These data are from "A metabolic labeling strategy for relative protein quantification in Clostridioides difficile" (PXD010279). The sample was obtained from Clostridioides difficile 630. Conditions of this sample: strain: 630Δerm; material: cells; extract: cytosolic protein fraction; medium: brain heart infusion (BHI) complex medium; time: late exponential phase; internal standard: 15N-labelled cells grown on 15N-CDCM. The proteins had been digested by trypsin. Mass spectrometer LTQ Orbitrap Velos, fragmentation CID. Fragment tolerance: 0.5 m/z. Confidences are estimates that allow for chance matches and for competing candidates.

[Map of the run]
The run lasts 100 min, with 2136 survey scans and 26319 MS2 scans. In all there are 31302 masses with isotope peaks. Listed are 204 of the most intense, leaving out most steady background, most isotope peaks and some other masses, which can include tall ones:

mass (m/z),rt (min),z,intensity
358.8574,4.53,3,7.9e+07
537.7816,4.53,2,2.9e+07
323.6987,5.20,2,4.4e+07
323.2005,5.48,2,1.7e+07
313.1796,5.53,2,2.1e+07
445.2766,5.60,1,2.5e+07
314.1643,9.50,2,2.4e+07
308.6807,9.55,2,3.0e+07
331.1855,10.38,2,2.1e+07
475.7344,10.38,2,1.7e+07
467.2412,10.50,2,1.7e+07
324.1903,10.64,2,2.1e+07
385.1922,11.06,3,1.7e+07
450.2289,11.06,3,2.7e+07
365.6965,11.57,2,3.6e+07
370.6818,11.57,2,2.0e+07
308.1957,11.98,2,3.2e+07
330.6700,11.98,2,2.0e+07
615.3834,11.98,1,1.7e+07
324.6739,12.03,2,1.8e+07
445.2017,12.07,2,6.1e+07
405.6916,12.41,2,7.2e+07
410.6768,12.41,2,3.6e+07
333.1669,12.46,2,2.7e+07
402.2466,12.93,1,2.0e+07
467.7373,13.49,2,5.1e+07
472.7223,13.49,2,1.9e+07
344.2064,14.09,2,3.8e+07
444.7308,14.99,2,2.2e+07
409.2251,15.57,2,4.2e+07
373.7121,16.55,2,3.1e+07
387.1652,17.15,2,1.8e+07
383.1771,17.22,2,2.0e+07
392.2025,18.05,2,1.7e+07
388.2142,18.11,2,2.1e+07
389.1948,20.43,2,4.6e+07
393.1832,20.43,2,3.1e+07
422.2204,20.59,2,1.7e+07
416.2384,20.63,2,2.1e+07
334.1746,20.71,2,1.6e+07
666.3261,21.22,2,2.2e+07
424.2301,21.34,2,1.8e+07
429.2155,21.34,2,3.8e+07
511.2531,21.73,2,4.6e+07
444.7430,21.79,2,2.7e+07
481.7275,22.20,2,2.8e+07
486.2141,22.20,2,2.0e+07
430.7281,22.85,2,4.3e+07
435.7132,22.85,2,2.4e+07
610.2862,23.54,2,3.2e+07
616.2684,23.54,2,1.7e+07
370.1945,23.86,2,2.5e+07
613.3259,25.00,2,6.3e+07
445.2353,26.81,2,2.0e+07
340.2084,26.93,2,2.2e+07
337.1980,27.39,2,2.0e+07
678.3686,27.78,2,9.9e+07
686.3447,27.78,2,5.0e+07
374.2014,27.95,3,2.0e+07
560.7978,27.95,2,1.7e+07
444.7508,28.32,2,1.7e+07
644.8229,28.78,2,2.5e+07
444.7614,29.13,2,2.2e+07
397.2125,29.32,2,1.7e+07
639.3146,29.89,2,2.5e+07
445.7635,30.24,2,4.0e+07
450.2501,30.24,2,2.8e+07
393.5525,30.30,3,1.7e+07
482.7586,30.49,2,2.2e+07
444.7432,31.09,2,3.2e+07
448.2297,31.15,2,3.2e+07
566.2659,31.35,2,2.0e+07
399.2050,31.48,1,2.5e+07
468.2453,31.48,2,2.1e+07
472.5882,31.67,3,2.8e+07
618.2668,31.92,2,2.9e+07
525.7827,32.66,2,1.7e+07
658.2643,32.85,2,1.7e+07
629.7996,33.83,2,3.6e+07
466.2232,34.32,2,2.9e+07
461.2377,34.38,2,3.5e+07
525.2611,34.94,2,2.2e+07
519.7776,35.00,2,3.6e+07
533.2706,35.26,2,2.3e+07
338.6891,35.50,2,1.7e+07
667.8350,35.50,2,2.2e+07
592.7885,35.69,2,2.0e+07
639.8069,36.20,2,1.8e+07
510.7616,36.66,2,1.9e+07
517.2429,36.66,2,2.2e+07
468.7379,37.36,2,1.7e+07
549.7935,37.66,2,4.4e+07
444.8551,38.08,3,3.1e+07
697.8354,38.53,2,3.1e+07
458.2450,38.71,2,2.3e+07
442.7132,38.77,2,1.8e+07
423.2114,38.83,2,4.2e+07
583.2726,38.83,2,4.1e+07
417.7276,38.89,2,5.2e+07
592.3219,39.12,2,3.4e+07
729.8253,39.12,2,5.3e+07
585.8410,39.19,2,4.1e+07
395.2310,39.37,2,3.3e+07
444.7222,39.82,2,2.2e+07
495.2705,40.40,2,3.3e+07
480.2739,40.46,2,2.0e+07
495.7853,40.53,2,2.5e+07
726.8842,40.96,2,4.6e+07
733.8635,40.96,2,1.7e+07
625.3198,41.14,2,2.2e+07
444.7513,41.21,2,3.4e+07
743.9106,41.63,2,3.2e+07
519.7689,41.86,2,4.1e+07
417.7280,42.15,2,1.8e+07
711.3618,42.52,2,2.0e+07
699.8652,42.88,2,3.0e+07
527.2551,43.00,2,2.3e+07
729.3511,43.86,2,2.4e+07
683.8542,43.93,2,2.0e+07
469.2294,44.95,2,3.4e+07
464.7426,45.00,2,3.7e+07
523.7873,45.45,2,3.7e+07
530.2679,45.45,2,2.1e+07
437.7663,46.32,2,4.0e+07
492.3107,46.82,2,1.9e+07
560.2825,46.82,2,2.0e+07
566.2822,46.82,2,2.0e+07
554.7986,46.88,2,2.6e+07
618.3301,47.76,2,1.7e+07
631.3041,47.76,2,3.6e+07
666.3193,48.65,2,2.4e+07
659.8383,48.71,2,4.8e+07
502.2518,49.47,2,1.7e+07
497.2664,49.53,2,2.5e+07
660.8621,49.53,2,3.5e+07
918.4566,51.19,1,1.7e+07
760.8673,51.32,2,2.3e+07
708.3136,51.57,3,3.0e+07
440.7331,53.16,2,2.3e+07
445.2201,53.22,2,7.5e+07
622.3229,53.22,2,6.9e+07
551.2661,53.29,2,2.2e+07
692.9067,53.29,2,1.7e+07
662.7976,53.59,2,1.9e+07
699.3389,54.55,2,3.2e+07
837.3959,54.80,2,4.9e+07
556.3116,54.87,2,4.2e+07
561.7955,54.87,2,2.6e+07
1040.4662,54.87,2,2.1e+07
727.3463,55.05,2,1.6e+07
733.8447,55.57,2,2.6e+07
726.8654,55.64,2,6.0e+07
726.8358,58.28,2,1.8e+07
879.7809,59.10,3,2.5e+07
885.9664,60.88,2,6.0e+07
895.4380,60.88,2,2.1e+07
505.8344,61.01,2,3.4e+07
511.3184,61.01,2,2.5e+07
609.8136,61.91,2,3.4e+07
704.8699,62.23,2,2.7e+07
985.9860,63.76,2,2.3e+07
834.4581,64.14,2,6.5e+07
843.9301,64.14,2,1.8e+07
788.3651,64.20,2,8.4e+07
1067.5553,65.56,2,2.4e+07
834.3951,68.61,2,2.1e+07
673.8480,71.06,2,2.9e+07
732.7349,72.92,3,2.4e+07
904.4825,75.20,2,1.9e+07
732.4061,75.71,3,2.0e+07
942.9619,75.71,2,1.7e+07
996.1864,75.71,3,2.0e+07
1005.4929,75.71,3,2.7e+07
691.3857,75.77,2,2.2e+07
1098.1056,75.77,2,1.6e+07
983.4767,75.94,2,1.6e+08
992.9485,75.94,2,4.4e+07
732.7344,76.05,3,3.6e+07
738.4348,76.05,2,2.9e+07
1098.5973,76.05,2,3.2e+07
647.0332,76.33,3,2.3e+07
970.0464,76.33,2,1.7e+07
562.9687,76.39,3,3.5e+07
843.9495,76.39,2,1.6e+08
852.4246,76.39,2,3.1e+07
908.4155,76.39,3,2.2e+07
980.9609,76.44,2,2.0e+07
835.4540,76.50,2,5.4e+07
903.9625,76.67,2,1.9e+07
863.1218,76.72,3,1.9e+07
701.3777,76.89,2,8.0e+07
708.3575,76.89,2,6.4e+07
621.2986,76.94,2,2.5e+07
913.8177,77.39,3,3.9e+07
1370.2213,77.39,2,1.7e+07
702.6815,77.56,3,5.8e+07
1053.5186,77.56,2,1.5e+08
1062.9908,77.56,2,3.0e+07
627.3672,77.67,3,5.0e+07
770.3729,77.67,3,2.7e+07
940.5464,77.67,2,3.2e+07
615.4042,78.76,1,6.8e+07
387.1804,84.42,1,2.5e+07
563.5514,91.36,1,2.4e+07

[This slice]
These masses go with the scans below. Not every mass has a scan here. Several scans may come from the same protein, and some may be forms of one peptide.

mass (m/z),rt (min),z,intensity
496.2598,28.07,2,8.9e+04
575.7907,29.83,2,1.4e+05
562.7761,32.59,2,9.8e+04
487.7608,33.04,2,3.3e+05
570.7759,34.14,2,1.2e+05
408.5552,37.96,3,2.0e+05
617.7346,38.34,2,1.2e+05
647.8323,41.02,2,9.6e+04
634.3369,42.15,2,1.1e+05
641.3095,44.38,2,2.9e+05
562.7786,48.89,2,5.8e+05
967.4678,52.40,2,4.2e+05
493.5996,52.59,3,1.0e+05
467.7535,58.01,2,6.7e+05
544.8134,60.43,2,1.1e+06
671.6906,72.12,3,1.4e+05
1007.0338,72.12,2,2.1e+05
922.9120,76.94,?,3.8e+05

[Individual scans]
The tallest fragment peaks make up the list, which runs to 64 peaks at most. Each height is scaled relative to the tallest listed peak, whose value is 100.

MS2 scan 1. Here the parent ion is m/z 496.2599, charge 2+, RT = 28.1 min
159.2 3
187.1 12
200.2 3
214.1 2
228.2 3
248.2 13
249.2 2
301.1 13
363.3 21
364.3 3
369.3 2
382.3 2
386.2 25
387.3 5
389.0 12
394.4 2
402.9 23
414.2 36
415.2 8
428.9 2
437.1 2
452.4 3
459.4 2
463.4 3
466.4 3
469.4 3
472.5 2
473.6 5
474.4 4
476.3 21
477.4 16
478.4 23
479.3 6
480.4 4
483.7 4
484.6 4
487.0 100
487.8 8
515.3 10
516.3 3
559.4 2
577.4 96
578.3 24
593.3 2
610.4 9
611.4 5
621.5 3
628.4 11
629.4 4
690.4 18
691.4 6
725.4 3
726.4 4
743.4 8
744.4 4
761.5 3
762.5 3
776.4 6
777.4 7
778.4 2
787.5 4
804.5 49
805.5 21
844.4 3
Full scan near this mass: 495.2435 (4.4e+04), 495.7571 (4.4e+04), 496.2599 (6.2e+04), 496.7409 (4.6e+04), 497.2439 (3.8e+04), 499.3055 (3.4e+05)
Top hit: GENITIDTK selected as M+1 (0.99)
Protein: mannose-1-phosphate guanylyltransferase (manC, Q183L6)
Labelled peaks: 248.2: y2, 363.3: y3, 476.3: y4, 577.4: y5, 690.4: y6, 804.5: y7, 402.9: y7^2+, 187.1: b2, 301.1: b3, 414.2: b4, 515.3: b5, 628.4: b6, 743.4: b7, 844.4: b8, 559.4: y5-H2O, 787.5: y7-NH3, 610.4: b6-H2O, 725.4: b7-H2O, 726.4: b7-NH3, 159.2: a2, 386.2: a4, 487.0: parent-H2O^2+, 364.3: y3 M+1, 415.2: b4 M+1, 516.3: b5 M+1, 578.3: y5 M+1, 629.4: b6 M+1, 691.4: y6 M+1, 744.4: b7 M+1, 805.5: y7 M+1

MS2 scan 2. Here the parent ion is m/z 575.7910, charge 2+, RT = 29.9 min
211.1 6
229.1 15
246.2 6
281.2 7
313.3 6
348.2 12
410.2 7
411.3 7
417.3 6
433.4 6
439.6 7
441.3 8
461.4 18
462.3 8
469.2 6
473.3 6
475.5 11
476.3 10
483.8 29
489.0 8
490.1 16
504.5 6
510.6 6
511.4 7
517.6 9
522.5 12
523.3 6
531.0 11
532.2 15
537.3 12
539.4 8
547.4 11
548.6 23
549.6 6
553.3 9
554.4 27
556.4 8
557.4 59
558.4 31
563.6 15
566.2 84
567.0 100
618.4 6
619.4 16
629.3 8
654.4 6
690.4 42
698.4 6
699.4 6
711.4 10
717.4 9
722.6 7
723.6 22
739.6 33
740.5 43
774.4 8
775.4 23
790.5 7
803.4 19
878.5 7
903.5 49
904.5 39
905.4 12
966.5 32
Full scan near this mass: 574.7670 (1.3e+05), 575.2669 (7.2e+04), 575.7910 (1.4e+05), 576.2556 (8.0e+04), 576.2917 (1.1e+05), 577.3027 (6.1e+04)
Top hit: AIYIAENNDK (0.99)
Protein: mannose-1-phosphate guanylyltransferase (manC, Q183L6)
Labelled peaks: 619.4: y5, 690.4: y6, 803.4: y7, 966.5: y8, 483.8: y8^2+, 348.2: b3, 461.4: b4, 532.2: b5, 775.4: b7, 473.3: y4-NH3, 433.4: a4, 567.0: parent-H2O^2+

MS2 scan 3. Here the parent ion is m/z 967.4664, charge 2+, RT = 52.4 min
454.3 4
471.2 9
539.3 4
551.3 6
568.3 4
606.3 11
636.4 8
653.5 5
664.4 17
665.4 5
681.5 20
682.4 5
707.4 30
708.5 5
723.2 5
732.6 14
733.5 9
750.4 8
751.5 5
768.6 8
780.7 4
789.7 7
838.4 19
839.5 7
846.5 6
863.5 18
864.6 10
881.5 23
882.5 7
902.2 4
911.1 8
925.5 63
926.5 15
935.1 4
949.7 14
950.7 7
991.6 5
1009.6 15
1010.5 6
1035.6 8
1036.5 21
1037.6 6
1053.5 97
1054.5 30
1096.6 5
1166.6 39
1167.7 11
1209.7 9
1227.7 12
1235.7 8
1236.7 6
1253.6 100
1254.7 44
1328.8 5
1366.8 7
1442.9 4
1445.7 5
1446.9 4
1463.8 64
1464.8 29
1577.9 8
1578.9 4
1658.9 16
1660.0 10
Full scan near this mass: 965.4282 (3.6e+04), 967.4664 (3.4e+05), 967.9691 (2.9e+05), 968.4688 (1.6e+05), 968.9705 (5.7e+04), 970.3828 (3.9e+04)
Top hit: IGGENPISIQSMTNTDTR (0.99)
Protein: 4-hydroxy-3-methylbut-2-en-1-yl diphosphate synthase (flavodoxin) (ispG, Q185R7)
Labelled peaks: 606.3: y5, 707.4: y6, 838.4: y7, 925.5: y8, 1053.5: y9, 1166.6: y10, 1253.6: y11, 1366.8: y12, 1463.8: y13, 732.6: y13^2+, 1577.9: y14, 789.7: y14^2+, 911.1: y17^2+, 471.2: b5, 568.3: b6, 681.5: b7, 768.6: b8, 881.5: b9, 1009.6: b10, 1096.6: b11, 1227.7: b12, 1328.8: b13, 1658.9: b16, 1035.6: y9-H2O, 1036.5: y9-NH3, 1235.7: y11-H2O, 1445.7: y13-H2O, 454.3: b5-NH3, 551.3: b6-NH3, 664.4: b7-NH3, 750.4: b8-H2O, 863.5: b9-H2O, 991.6: b10-H2O, 1209.7: b12-H2O, 653.5: a7, 665.4: b7-NH3 M+1, 682.4: b7 M+1, 708.5: y6 M+1, 839.5: y7 M+1, 864.6: b9-H2O M+1, 926.5: y8 M+1, 1010.5: b10 M+1, 1037.6: y9-NH3 M+1, 1054.5: y9 M+1, 1167.7: y10 M+1, 1254.7: y11 M+1, 1446.9: y13-H2O M+1, 1464.8: y13 M+1, 1578.9: y14 M+1, 1660.0: b16 M+1

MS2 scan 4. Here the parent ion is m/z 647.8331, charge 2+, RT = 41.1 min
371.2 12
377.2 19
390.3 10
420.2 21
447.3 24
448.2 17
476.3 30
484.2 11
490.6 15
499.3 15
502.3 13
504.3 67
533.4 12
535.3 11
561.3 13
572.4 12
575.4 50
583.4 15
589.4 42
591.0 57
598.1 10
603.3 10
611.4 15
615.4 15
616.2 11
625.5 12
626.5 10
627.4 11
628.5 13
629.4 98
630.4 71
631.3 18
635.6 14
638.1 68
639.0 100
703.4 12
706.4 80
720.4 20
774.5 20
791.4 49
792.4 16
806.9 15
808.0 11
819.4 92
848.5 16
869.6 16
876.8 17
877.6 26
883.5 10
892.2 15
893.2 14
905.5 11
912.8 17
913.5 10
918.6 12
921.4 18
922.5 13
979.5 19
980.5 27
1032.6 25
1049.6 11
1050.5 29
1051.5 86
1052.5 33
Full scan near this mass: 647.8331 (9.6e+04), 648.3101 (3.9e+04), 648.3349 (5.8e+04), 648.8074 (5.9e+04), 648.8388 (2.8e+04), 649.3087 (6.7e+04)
Top hit: VYNVIMAGGGGTR (0.99)
Protein: mannose-1-phosphate guanylyltransferase (manC, Q183L6)
Labelled peaks: 390.3: y4, 447.3: y5, 504.3: y6, 575.4: y7, 706.4: y8, 819.4: y9, 918.6: y10, 1032.6: y11, 377.2: b3, 476.3: b4, 589.4: b5, 720.4: b6, 791.4: b7, 848.5: b8, 905.5: b9, 572.4: b5-NH3, 703.4: b6-NH3, 774.5: b7-NH3, 639.0: parent-H2O^2+, 792.4: b7 M+1

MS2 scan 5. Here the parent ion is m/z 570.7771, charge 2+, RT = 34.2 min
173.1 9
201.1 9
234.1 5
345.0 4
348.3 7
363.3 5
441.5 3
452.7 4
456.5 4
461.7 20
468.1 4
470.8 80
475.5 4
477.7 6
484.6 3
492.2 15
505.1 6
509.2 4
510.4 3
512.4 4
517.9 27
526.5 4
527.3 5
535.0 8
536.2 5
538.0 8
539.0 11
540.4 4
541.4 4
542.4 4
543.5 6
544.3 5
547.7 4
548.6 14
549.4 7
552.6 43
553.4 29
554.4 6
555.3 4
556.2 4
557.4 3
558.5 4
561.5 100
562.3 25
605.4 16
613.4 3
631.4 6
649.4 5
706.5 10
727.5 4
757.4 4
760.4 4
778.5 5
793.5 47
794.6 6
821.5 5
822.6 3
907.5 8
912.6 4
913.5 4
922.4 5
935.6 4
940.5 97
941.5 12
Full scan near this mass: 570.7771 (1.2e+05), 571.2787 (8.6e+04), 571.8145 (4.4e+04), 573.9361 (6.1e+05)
Top hit: SIM(+15.99)STLEESK (0.99)
Protein: Ribosome-binding ATPase YchF (ychF, Q182Z7)
Labelled peaks: 234.1: y2, 363.3: y3, 492.2: y4, 605.4: y5, 706.5: y6, 793.5: y7, 940.5: y8, 470.8: y8^2+, 527.3: y9^2+, 201.1: b2, 348.3: b3, 649.4: b6, 778.5: b7, 907.5: b8, 922.4: y8-H2O, 461.7: y8-H2O^2+, 631.4: b6-H2O, 760.4: b7-H2O, 173.1: a2, 561.5: parent-H2O^2+, 794.6: y7 M+1, 941.5: y8 M+1

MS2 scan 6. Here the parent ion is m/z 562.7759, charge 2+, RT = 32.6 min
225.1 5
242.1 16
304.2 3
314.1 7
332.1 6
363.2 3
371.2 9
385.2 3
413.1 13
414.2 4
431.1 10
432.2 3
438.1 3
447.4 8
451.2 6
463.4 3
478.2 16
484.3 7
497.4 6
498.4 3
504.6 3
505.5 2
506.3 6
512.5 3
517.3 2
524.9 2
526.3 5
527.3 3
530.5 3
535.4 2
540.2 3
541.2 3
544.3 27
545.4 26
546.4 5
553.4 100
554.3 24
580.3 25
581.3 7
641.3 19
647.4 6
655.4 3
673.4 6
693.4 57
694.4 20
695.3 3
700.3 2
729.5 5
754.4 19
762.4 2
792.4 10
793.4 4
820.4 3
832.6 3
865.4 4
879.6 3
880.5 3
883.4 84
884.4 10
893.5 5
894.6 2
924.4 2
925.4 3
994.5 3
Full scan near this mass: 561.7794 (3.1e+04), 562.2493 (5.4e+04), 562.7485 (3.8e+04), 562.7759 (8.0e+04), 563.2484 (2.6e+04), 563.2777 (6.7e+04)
Top hit: LQELYN(+0.98)SEK (0.99)
Protein: Ribosome-binding ATPase YchF (ychF, Q182Z7)
Labelled peaks: 363.2: y3, 478.2: y4, 641.3: y5, 754.4: y6, 883.4: y7, 506.3: y8^2+, 242.1: b2, 371.2: b3, 484.3: b4, 647.4: b5, 762.4: b6, 865.4: y7-H2O, 994.5: y8-NH3, 225.1: b2-NH3, 553.4: parent-H2O^2+, 884.4: y7 M+1

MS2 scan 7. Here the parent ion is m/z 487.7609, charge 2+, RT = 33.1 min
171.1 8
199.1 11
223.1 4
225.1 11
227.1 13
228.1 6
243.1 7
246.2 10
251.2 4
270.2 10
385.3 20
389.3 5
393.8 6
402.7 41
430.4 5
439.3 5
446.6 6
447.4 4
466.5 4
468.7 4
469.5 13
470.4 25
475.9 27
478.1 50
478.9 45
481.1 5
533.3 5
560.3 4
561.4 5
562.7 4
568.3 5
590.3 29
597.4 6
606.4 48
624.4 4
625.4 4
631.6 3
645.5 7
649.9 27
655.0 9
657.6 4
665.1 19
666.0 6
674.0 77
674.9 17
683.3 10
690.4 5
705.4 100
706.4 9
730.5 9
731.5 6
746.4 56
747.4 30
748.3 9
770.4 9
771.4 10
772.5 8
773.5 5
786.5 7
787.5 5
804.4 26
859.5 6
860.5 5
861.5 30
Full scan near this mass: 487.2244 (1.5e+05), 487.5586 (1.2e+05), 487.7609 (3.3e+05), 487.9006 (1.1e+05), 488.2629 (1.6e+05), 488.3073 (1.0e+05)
Top hit: IGVN(+0.98)GGSLEK (0.99)
Protein: 4-hydroxy-3-methylbut-2-en-1-yl diphosphate synthase (flavodoxin) (ispG, Q185R7)
Labelled peaks: 389.3: y3, 533.3: y5, 590.3: y6, 705.4: y7, 804.4: y8, 402.7: y8^2+, 861.5: y9, 171.1: b2, 270.2: b3, 385.3: b4, 786.5: y8-H2O, 568.3: b7-H2O, 706.4: y7 M+1

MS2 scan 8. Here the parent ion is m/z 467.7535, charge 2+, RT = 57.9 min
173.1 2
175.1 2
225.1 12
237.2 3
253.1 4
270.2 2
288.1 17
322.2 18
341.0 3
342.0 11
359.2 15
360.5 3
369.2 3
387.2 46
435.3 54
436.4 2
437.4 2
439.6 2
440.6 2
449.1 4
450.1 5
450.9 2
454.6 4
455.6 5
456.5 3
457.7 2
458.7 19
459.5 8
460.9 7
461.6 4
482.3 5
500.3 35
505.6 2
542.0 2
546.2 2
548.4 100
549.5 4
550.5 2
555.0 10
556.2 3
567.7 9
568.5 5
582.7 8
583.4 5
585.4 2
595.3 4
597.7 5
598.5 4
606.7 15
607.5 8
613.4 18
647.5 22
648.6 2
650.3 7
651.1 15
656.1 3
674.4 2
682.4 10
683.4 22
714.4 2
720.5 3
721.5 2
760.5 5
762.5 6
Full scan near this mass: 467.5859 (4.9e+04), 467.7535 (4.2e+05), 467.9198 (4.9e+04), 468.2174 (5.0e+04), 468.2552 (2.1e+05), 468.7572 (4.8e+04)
Top hit: DGDVILFR (0.99)
Protein: Ribosome-binding ATPase YchF (ychF, Q182Z7)
Labelled peaks: 175.1: y1, 322.2: y2, 435.3: y3, 548.4: y4, 647.5: y5, 762.5: y6, 173.1: b2, 288.1: b3, 387.2: b4, 500.3: b5, 613.4: b6, 760.5: b7, 369.2: b4-H2O, 482.3: b5-H2O, 595.3: b6-H2O, 359.2: a4, 458.7: parent-H2O^2+, 436.4: y3 M+1, 549.5: y4 M+1, 648.6: y5 M+1

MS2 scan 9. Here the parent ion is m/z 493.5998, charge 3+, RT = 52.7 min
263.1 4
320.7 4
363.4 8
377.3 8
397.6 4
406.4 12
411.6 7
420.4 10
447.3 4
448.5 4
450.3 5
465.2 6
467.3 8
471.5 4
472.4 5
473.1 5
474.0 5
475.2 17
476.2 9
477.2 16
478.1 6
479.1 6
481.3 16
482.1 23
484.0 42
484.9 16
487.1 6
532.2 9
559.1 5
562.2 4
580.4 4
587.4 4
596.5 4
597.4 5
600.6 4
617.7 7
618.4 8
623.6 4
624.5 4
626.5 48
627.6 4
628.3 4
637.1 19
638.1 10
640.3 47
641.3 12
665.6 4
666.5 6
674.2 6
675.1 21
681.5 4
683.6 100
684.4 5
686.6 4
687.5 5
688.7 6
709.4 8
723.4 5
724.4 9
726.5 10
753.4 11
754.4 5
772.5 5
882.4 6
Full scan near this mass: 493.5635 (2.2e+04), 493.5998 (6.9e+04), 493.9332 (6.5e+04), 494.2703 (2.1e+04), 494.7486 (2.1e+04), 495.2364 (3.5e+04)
Top hit: LNKLQELYNSEK (0.99)
Protein: Ribosome-binding ATPase YchF (ychF, Q182Z7)
Labelled peaks: 477.2: y4, 640.3: y5, 753.4: y6, 377.3: y6^2+, 882.4: y7, 626.5: y10^2+, 683.6: y11^2+, 597.4: b5, 726.5: b6, 420.4: b7^2+, 478.1: y4 M+1, 641.3: y5 M+1, 754.4: y6 M+1

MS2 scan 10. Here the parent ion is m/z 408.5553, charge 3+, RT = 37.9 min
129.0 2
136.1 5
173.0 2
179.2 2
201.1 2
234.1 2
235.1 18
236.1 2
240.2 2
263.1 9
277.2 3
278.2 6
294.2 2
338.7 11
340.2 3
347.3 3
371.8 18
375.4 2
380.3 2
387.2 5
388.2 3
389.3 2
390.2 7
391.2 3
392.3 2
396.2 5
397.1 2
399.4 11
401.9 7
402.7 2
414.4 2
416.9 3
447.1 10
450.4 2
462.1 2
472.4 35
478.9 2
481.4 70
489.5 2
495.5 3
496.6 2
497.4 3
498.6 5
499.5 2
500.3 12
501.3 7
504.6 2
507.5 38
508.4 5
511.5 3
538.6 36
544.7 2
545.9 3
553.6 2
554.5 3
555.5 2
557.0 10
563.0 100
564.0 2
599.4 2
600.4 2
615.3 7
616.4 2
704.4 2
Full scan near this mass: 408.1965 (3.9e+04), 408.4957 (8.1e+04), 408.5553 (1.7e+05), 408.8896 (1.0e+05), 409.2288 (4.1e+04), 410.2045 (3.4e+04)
Top hit: VYEKLEDISK (0.99)
Protein: mannose-1-phosphate guanylyltransferase (manC, Q183L6)
Labelled peaks: 347.3: y3, 462.1: y4, 704.4: y6, 416.9: y7^2+, 481.4: y8^2+, 563.0: y9^2+, 263.1: b2, 472.4: y8-H2O^2+, 235.1: a2, 136.1: immonium Y

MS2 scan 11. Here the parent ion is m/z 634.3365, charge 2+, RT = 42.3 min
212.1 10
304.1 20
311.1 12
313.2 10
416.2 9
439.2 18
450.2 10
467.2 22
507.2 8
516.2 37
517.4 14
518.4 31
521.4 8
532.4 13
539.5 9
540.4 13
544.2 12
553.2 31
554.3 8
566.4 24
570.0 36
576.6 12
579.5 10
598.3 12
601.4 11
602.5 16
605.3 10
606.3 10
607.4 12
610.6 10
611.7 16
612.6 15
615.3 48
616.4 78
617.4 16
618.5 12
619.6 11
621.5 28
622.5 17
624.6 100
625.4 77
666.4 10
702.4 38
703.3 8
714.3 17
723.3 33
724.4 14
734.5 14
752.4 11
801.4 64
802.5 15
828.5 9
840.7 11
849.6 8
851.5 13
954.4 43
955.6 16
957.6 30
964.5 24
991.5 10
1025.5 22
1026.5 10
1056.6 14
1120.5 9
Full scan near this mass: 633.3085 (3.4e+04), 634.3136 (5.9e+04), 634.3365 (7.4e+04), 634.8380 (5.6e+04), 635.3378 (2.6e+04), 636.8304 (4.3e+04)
Top hit: PNVGVVSVPDER (0.99)
Protein: Ribosome-binding ATPase YchF (ychF, Q182Z7)
Labelled peaks: 304.1: y2, 516.2: y4, 615.3: y5, 702.4: y6, 801.4: y7, 957.6: y9, 1056.6: y10, 212.1: b2, 311.1: b3, 467.2: b5, 566.4: b6, 752.4: b8, 849.6: b9, 964.5: b10, 598.3: y5-NH3, 450.2: b5-NH3, 734.5: b8-H2O, 439.2: a5, 517.4: y4 M+1, 703.3: y6 M+1, 802.5: y7 M+1

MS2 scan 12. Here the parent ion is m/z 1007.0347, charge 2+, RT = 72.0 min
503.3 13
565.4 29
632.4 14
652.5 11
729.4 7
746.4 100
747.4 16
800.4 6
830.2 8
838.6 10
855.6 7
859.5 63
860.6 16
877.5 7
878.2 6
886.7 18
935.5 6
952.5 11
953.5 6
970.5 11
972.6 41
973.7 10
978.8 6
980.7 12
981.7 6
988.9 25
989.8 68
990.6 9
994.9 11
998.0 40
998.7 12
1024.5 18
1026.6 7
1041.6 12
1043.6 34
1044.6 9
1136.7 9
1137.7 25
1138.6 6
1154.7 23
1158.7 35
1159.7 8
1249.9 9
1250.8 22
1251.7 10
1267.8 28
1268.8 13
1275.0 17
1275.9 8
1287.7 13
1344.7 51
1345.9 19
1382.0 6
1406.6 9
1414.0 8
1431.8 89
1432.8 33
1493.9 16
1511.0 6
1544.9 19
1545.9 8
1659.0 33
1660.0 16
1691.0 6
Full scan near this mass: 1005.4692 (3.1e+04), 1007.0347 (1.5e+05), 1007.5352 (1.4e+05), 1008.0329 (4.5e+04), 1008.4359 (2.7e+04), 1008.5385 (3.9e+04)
Top hit: QLINLSGEDALINETINR (0.99)
Protein: mannose-1-phosphate guanylyltransferase (manC, Q183L6)
Labelled peaks: 503.3: y4, 632.4: y5, 746.4: y6, 859.5: y7, 972.6: y8, 1043.6: y9, 1158.7: y10, 1287.7: y11, 1344.7: y12, 1431.8: y13, 1544.9: y14, 1659.0: y15, 830.2: y15^2+, 886.7: y16^2+, 855.6: b8, 970.5: b9, 1041.6: b10, 1154.7: b11, 1267.8: b12, 1382.0: b13, 1511.0: b14, 729.4: y6-NH3, 1026.6: y9-NH3, 877.5: y16-H2O^2+, 565.4: b5-NH3, 652.5: b6-NH3, 838.6: b8-NH3, 952.5: b9-H2O, 1024.5: b10-NH3, 1136.7: b11-H2O, 1137.7: b11-NH3, 1250.8: b12-NH3, 1493.9: b14-NH3, 998.0: parent-H2O^2+, 747.4: y6 M+1, 860.6: y7 M+1, 973.7: y8 M+1, 1044.6: y9 M+1, 1138.6: b11-NH3 M+1, 1159.7: y10 M+1, 1251.7: b12-NH3 M+1, 1268.8: b12 M+1, 1345.9: y12 M+1, 1432.8: y13 M+1, 1545.9: y14 M+1, 1660.0: y15 M+1

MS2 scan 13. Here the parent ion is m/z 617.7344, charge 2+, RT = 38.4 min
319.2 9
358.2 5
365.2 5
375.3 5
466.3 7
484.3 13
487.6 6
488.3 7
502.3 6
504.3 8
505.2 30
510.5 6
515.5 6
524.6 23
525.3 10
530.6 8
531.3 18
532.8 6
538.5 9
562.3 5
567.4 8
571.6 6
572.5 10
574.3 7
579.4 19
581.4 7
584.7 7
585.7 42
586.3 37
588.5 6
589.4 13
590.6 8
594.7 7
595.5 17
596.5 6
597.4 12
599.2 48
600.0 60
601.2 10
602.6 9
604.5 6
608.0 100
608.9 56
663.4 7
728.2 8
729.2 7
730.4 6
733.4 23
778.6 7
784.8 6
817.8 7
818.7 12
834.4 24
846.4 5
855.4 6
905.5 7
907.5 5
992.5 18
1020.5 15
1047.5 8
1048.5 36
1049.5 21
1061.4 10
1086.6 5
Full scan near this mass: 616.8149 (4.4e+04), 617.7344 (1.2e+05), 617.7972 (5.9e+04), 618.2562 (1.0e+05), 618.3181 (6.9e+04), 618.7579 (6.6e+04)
Top hit: no peptide assigned

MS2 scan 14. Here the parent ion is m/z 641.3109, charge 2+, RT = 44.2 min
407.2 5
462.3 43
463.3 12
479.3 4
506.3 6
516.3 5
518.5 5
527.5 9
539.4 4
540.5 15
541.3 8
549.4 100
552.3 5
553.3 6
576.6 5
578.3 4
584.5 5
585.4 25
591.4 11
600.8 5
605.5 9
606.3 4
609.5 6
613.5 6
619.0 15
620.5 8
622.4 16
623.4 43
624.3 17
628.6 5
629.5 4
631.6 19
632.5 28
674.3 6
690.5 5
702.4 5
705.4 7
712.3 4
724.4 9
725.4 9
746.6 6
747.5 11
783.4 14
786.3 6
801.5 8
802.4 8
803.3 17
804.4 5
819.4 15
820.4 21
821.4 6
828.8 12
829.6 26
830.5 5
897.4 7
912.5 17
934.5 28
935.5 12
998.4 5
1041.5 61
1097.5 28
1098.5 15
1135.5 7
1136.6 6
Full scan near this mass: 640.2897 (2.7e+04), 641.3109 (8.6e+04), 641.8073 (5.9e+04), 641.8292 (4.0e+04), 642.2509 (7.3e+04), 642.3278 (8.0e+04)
Top hit: ALYDNNEPFAK (0.99)
Protein: DUF4116 domain-containing protein (CD630_08090, Q18A04)
Labelled peaks: 462.3: y4, 591.4: y5, 705.4: y6, 819.4: y7, 934.5: y8, 1097.5: y9, 549.4: y9^2+, 463.3: b4, 820.4: b7, 1135.5: b10, 801.5: y7-H2O, 540.5: y9-H2O^2+, 674.3: b6-NH3, 803.3: b7-NH3, 802.4: y7-NH3 or b7-H2O, 632.5: parent-H2O^2+, 804.4: b7-NH3 M+1, 821.4: b7 M+1, 935.5: y8 M+1, 1098.5: y9 M+1

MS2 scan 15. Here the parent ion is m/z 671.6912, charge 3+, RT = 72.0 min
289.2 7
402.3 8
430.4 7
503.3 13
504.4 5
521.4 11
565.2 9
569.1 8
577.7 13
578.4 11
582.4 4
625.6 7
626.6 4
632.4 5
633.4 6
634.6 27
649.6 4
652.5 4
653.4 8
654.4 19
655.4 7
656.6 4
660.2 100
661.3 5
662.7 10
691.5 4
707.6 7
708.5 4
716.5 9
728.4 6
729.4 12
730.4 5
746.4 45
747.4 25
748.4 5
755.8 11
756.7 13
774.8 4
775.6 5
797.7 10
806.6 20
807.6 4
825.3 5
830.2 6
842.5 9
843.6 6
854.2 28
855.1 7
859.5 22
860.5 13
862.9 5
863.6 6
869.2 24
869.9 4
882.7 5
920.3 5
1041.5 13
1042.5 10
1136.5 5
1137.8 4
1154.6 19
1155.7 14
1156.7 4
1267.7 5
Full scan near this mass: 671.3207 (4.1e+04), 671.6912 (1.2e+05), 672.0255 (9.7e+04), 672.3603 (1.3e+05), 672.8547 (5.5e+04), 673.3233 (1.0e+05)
Same neutral mass as scan 12, at another charge and at about the same time. Shared peaks include scan 12's b10, b11, b12, y4, y5, y6, y7 and y15^2+.
Top hit: QLINLSGEDALINETINR (0.99)
Protein: mannose-1-phosphate guanylyltransferase (manC, Q183L6)
Labelled peaks: 289.2: y2, 402.3: y3, 503.3: y4, 632.4: y5, 746.4: y6, 859.5: y7, 430.4: y7^2+, 716.5: y13^2+, 830.2: y15^2+, 582.4: b5, 1041.5: b10, 521.4: b10^2+, 1154.6: b11, 577.7: b11^2+, 1267.7: b12, 634.6: b12^2+, 691.5: b13^2+, 755.8: b14^2+, 806.6: b15^2+, 862.9: b16^2+, 728.4: y6-H2O, 729.4: y6-NH3, 842.5: y7-NH3, 652.5: b6-NH3, 797.7: b15-H2O^2+, 854.2: b16-H2O^2+, 504.4: y4 M+1, 730.4: y6-NH3 M+1, 747.4: y6 M+1, 843.6: y7-NH3 M+1, 860.5: y7 M+1, 1042.5: b10 M+1, 1155.7: b11 M+1

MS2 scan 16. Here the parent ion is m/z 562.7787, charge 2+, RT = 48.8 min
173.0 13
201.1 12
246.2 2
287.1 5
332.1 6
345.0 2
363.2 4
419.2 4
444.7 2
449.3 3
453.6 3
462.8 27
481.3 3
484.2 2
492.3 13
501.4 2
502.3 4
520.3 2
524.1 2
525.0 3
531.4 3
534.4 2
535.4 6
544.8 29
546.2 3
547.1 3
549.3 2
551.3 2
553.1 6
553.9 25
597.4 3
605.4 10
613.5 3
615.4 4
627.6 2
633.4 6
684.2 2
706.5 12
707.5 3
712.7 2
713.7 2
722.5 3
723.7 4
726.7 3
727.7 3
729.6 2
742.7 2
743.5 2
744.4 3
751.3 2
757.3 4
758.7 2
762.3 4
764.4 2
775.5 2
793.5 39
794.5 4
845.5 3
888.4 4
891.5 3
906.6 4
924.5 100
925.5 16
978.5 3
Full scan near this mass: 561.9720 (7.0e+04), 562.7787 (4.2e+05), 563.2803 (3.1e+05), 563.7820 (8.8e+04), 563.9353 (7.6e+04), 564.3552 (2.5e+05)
Compared with scan 5, this peptide measures about 16.00 Da lighter. The peaks in common include that scan's b2, y3, y4, y5, y6 and y7. Shifted by that mass, divided by the ion's charge: scan 5's b6 to 633.4, b7 to 762.3, b8 to 891.5, y8 to 924.5, y8^2+ to 462.8.
Top hit: SIMSTLEESK (0.99)
Protein: Ribosome-binding ATPase YchF (ychF, Q182Z7)
Labelled peaks: 363.2: y3, 492.3: y4, 605.4: y5, 706.5: y6, 793.5: y7, 924.5: y8, 462.8: y8^2+, 201.1: b2, 419.2: b4, 520.3: b5, 633.4: b6, 762.3: b7, 891.5: b8, 978.5: b9, 906.6: y8-H2O, 502.3: b5-H2O, 615.4: b6-H2O, 744.4: b7-H2O, 173.0: a2, 553.9: parent-H2O^2+, 707.5: y6 M+1, 794.5: y7 M+1, 925.5: y8 M+1

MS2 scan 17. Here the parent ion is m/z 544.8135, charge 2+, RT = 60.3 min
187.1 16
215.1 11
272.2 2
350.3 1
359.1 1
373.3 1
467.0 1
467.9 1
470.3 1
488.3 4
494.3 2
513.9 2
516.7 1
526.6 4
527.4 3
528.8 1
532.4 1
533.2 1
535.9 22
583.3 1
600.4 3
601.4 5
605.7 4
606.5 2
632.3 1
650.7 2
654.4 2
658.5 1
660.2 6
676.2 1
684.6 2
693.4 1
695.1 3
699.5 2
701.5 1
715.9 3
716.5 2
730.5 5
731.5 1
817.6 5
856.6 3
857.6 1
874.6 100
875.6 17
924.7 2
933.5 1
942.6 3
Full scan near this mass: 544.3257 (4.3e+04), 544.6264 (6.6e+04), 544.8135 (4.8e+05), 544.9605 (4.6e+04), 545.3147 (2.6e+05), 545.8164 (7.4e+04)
Top hit: TLGSELDLLK (0.99)
Protein: Ribosome-binding ATPase YchF (ychF, Q182Z7)
Labelled peaks: 730.5: y6, 817.6: y7, 874.6: y8, 494.3: y9^2+, 215.1: b2, 942.6: b9, 856.6: y8-H2O, 187.1: a2, 535.9: parent-H2O^2+, 731.5: y6 M+1, 875.6: y8 M+1

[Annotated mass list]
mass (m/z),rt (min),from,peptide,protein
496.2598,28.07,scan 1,GENITIDTK selected as M+1,manC
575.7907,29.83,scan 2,AIYIAENNDK,manC
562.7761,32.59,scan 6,LQELYN(+0.98)SEK,ychF
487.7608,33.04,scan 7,IGVN(+0.98)GGSLEK,ispG
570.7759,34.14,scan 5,SIM(+15.99)STLEESK,ychF
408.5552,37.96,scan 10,VYEKLEDISK,manC
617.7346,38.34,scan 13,unlabelled,-
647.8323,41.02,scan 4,VYNVIMAGGGGTR,manC
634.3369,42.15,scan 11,PNVGVVSVPDER,ychF
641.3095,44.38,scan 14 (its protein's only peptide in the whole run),ALYDNNEPFAK,DUF4116 domain-containing protein (Q18A04) (rests on one peptide)
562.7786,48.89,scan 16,SIMSTLEESK,ychF
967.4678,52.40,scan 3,IGGENPISIQSMTNTDTR,ispG
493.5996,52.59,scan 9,LNKLQELYNSEK,ychF
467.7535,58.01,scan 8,DGDVILFR,ychF
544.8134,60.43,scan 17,TLGSELDLLK,ychF
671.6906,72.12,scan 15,QLINLSGEDALINETINR,manC
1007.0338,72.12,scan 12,QLINLSGEDALINETINR,manC
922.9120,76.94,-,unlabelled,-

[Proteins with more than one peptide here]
- Scans 1, 2, 4, 10, 12 and 15: 5 peptides of mannose-1-phosphate guanylyltransferase (manC, Q183L6). These scans cover residues 3-15, 27-44, 130-139, 218-227 and 294-302 of its 357 residues.
- Scans 3 and 7: 2 peptides of 4-hydroxy-3-methylbut-2-en-1-yl diphosphate synthase (flavodoxin) (ispG, Q185R7). These scans cover residues 18-35 and 130-139 of its 351 residues.
- Scans 5, 6, 8, 9, 11, 16 and 17: 6 peptides of Ribosome-binding ATPase YchF (ychF, Q182Z7). These scans cover residues 37-60, 154-173 and 355-362 of its 365 residues.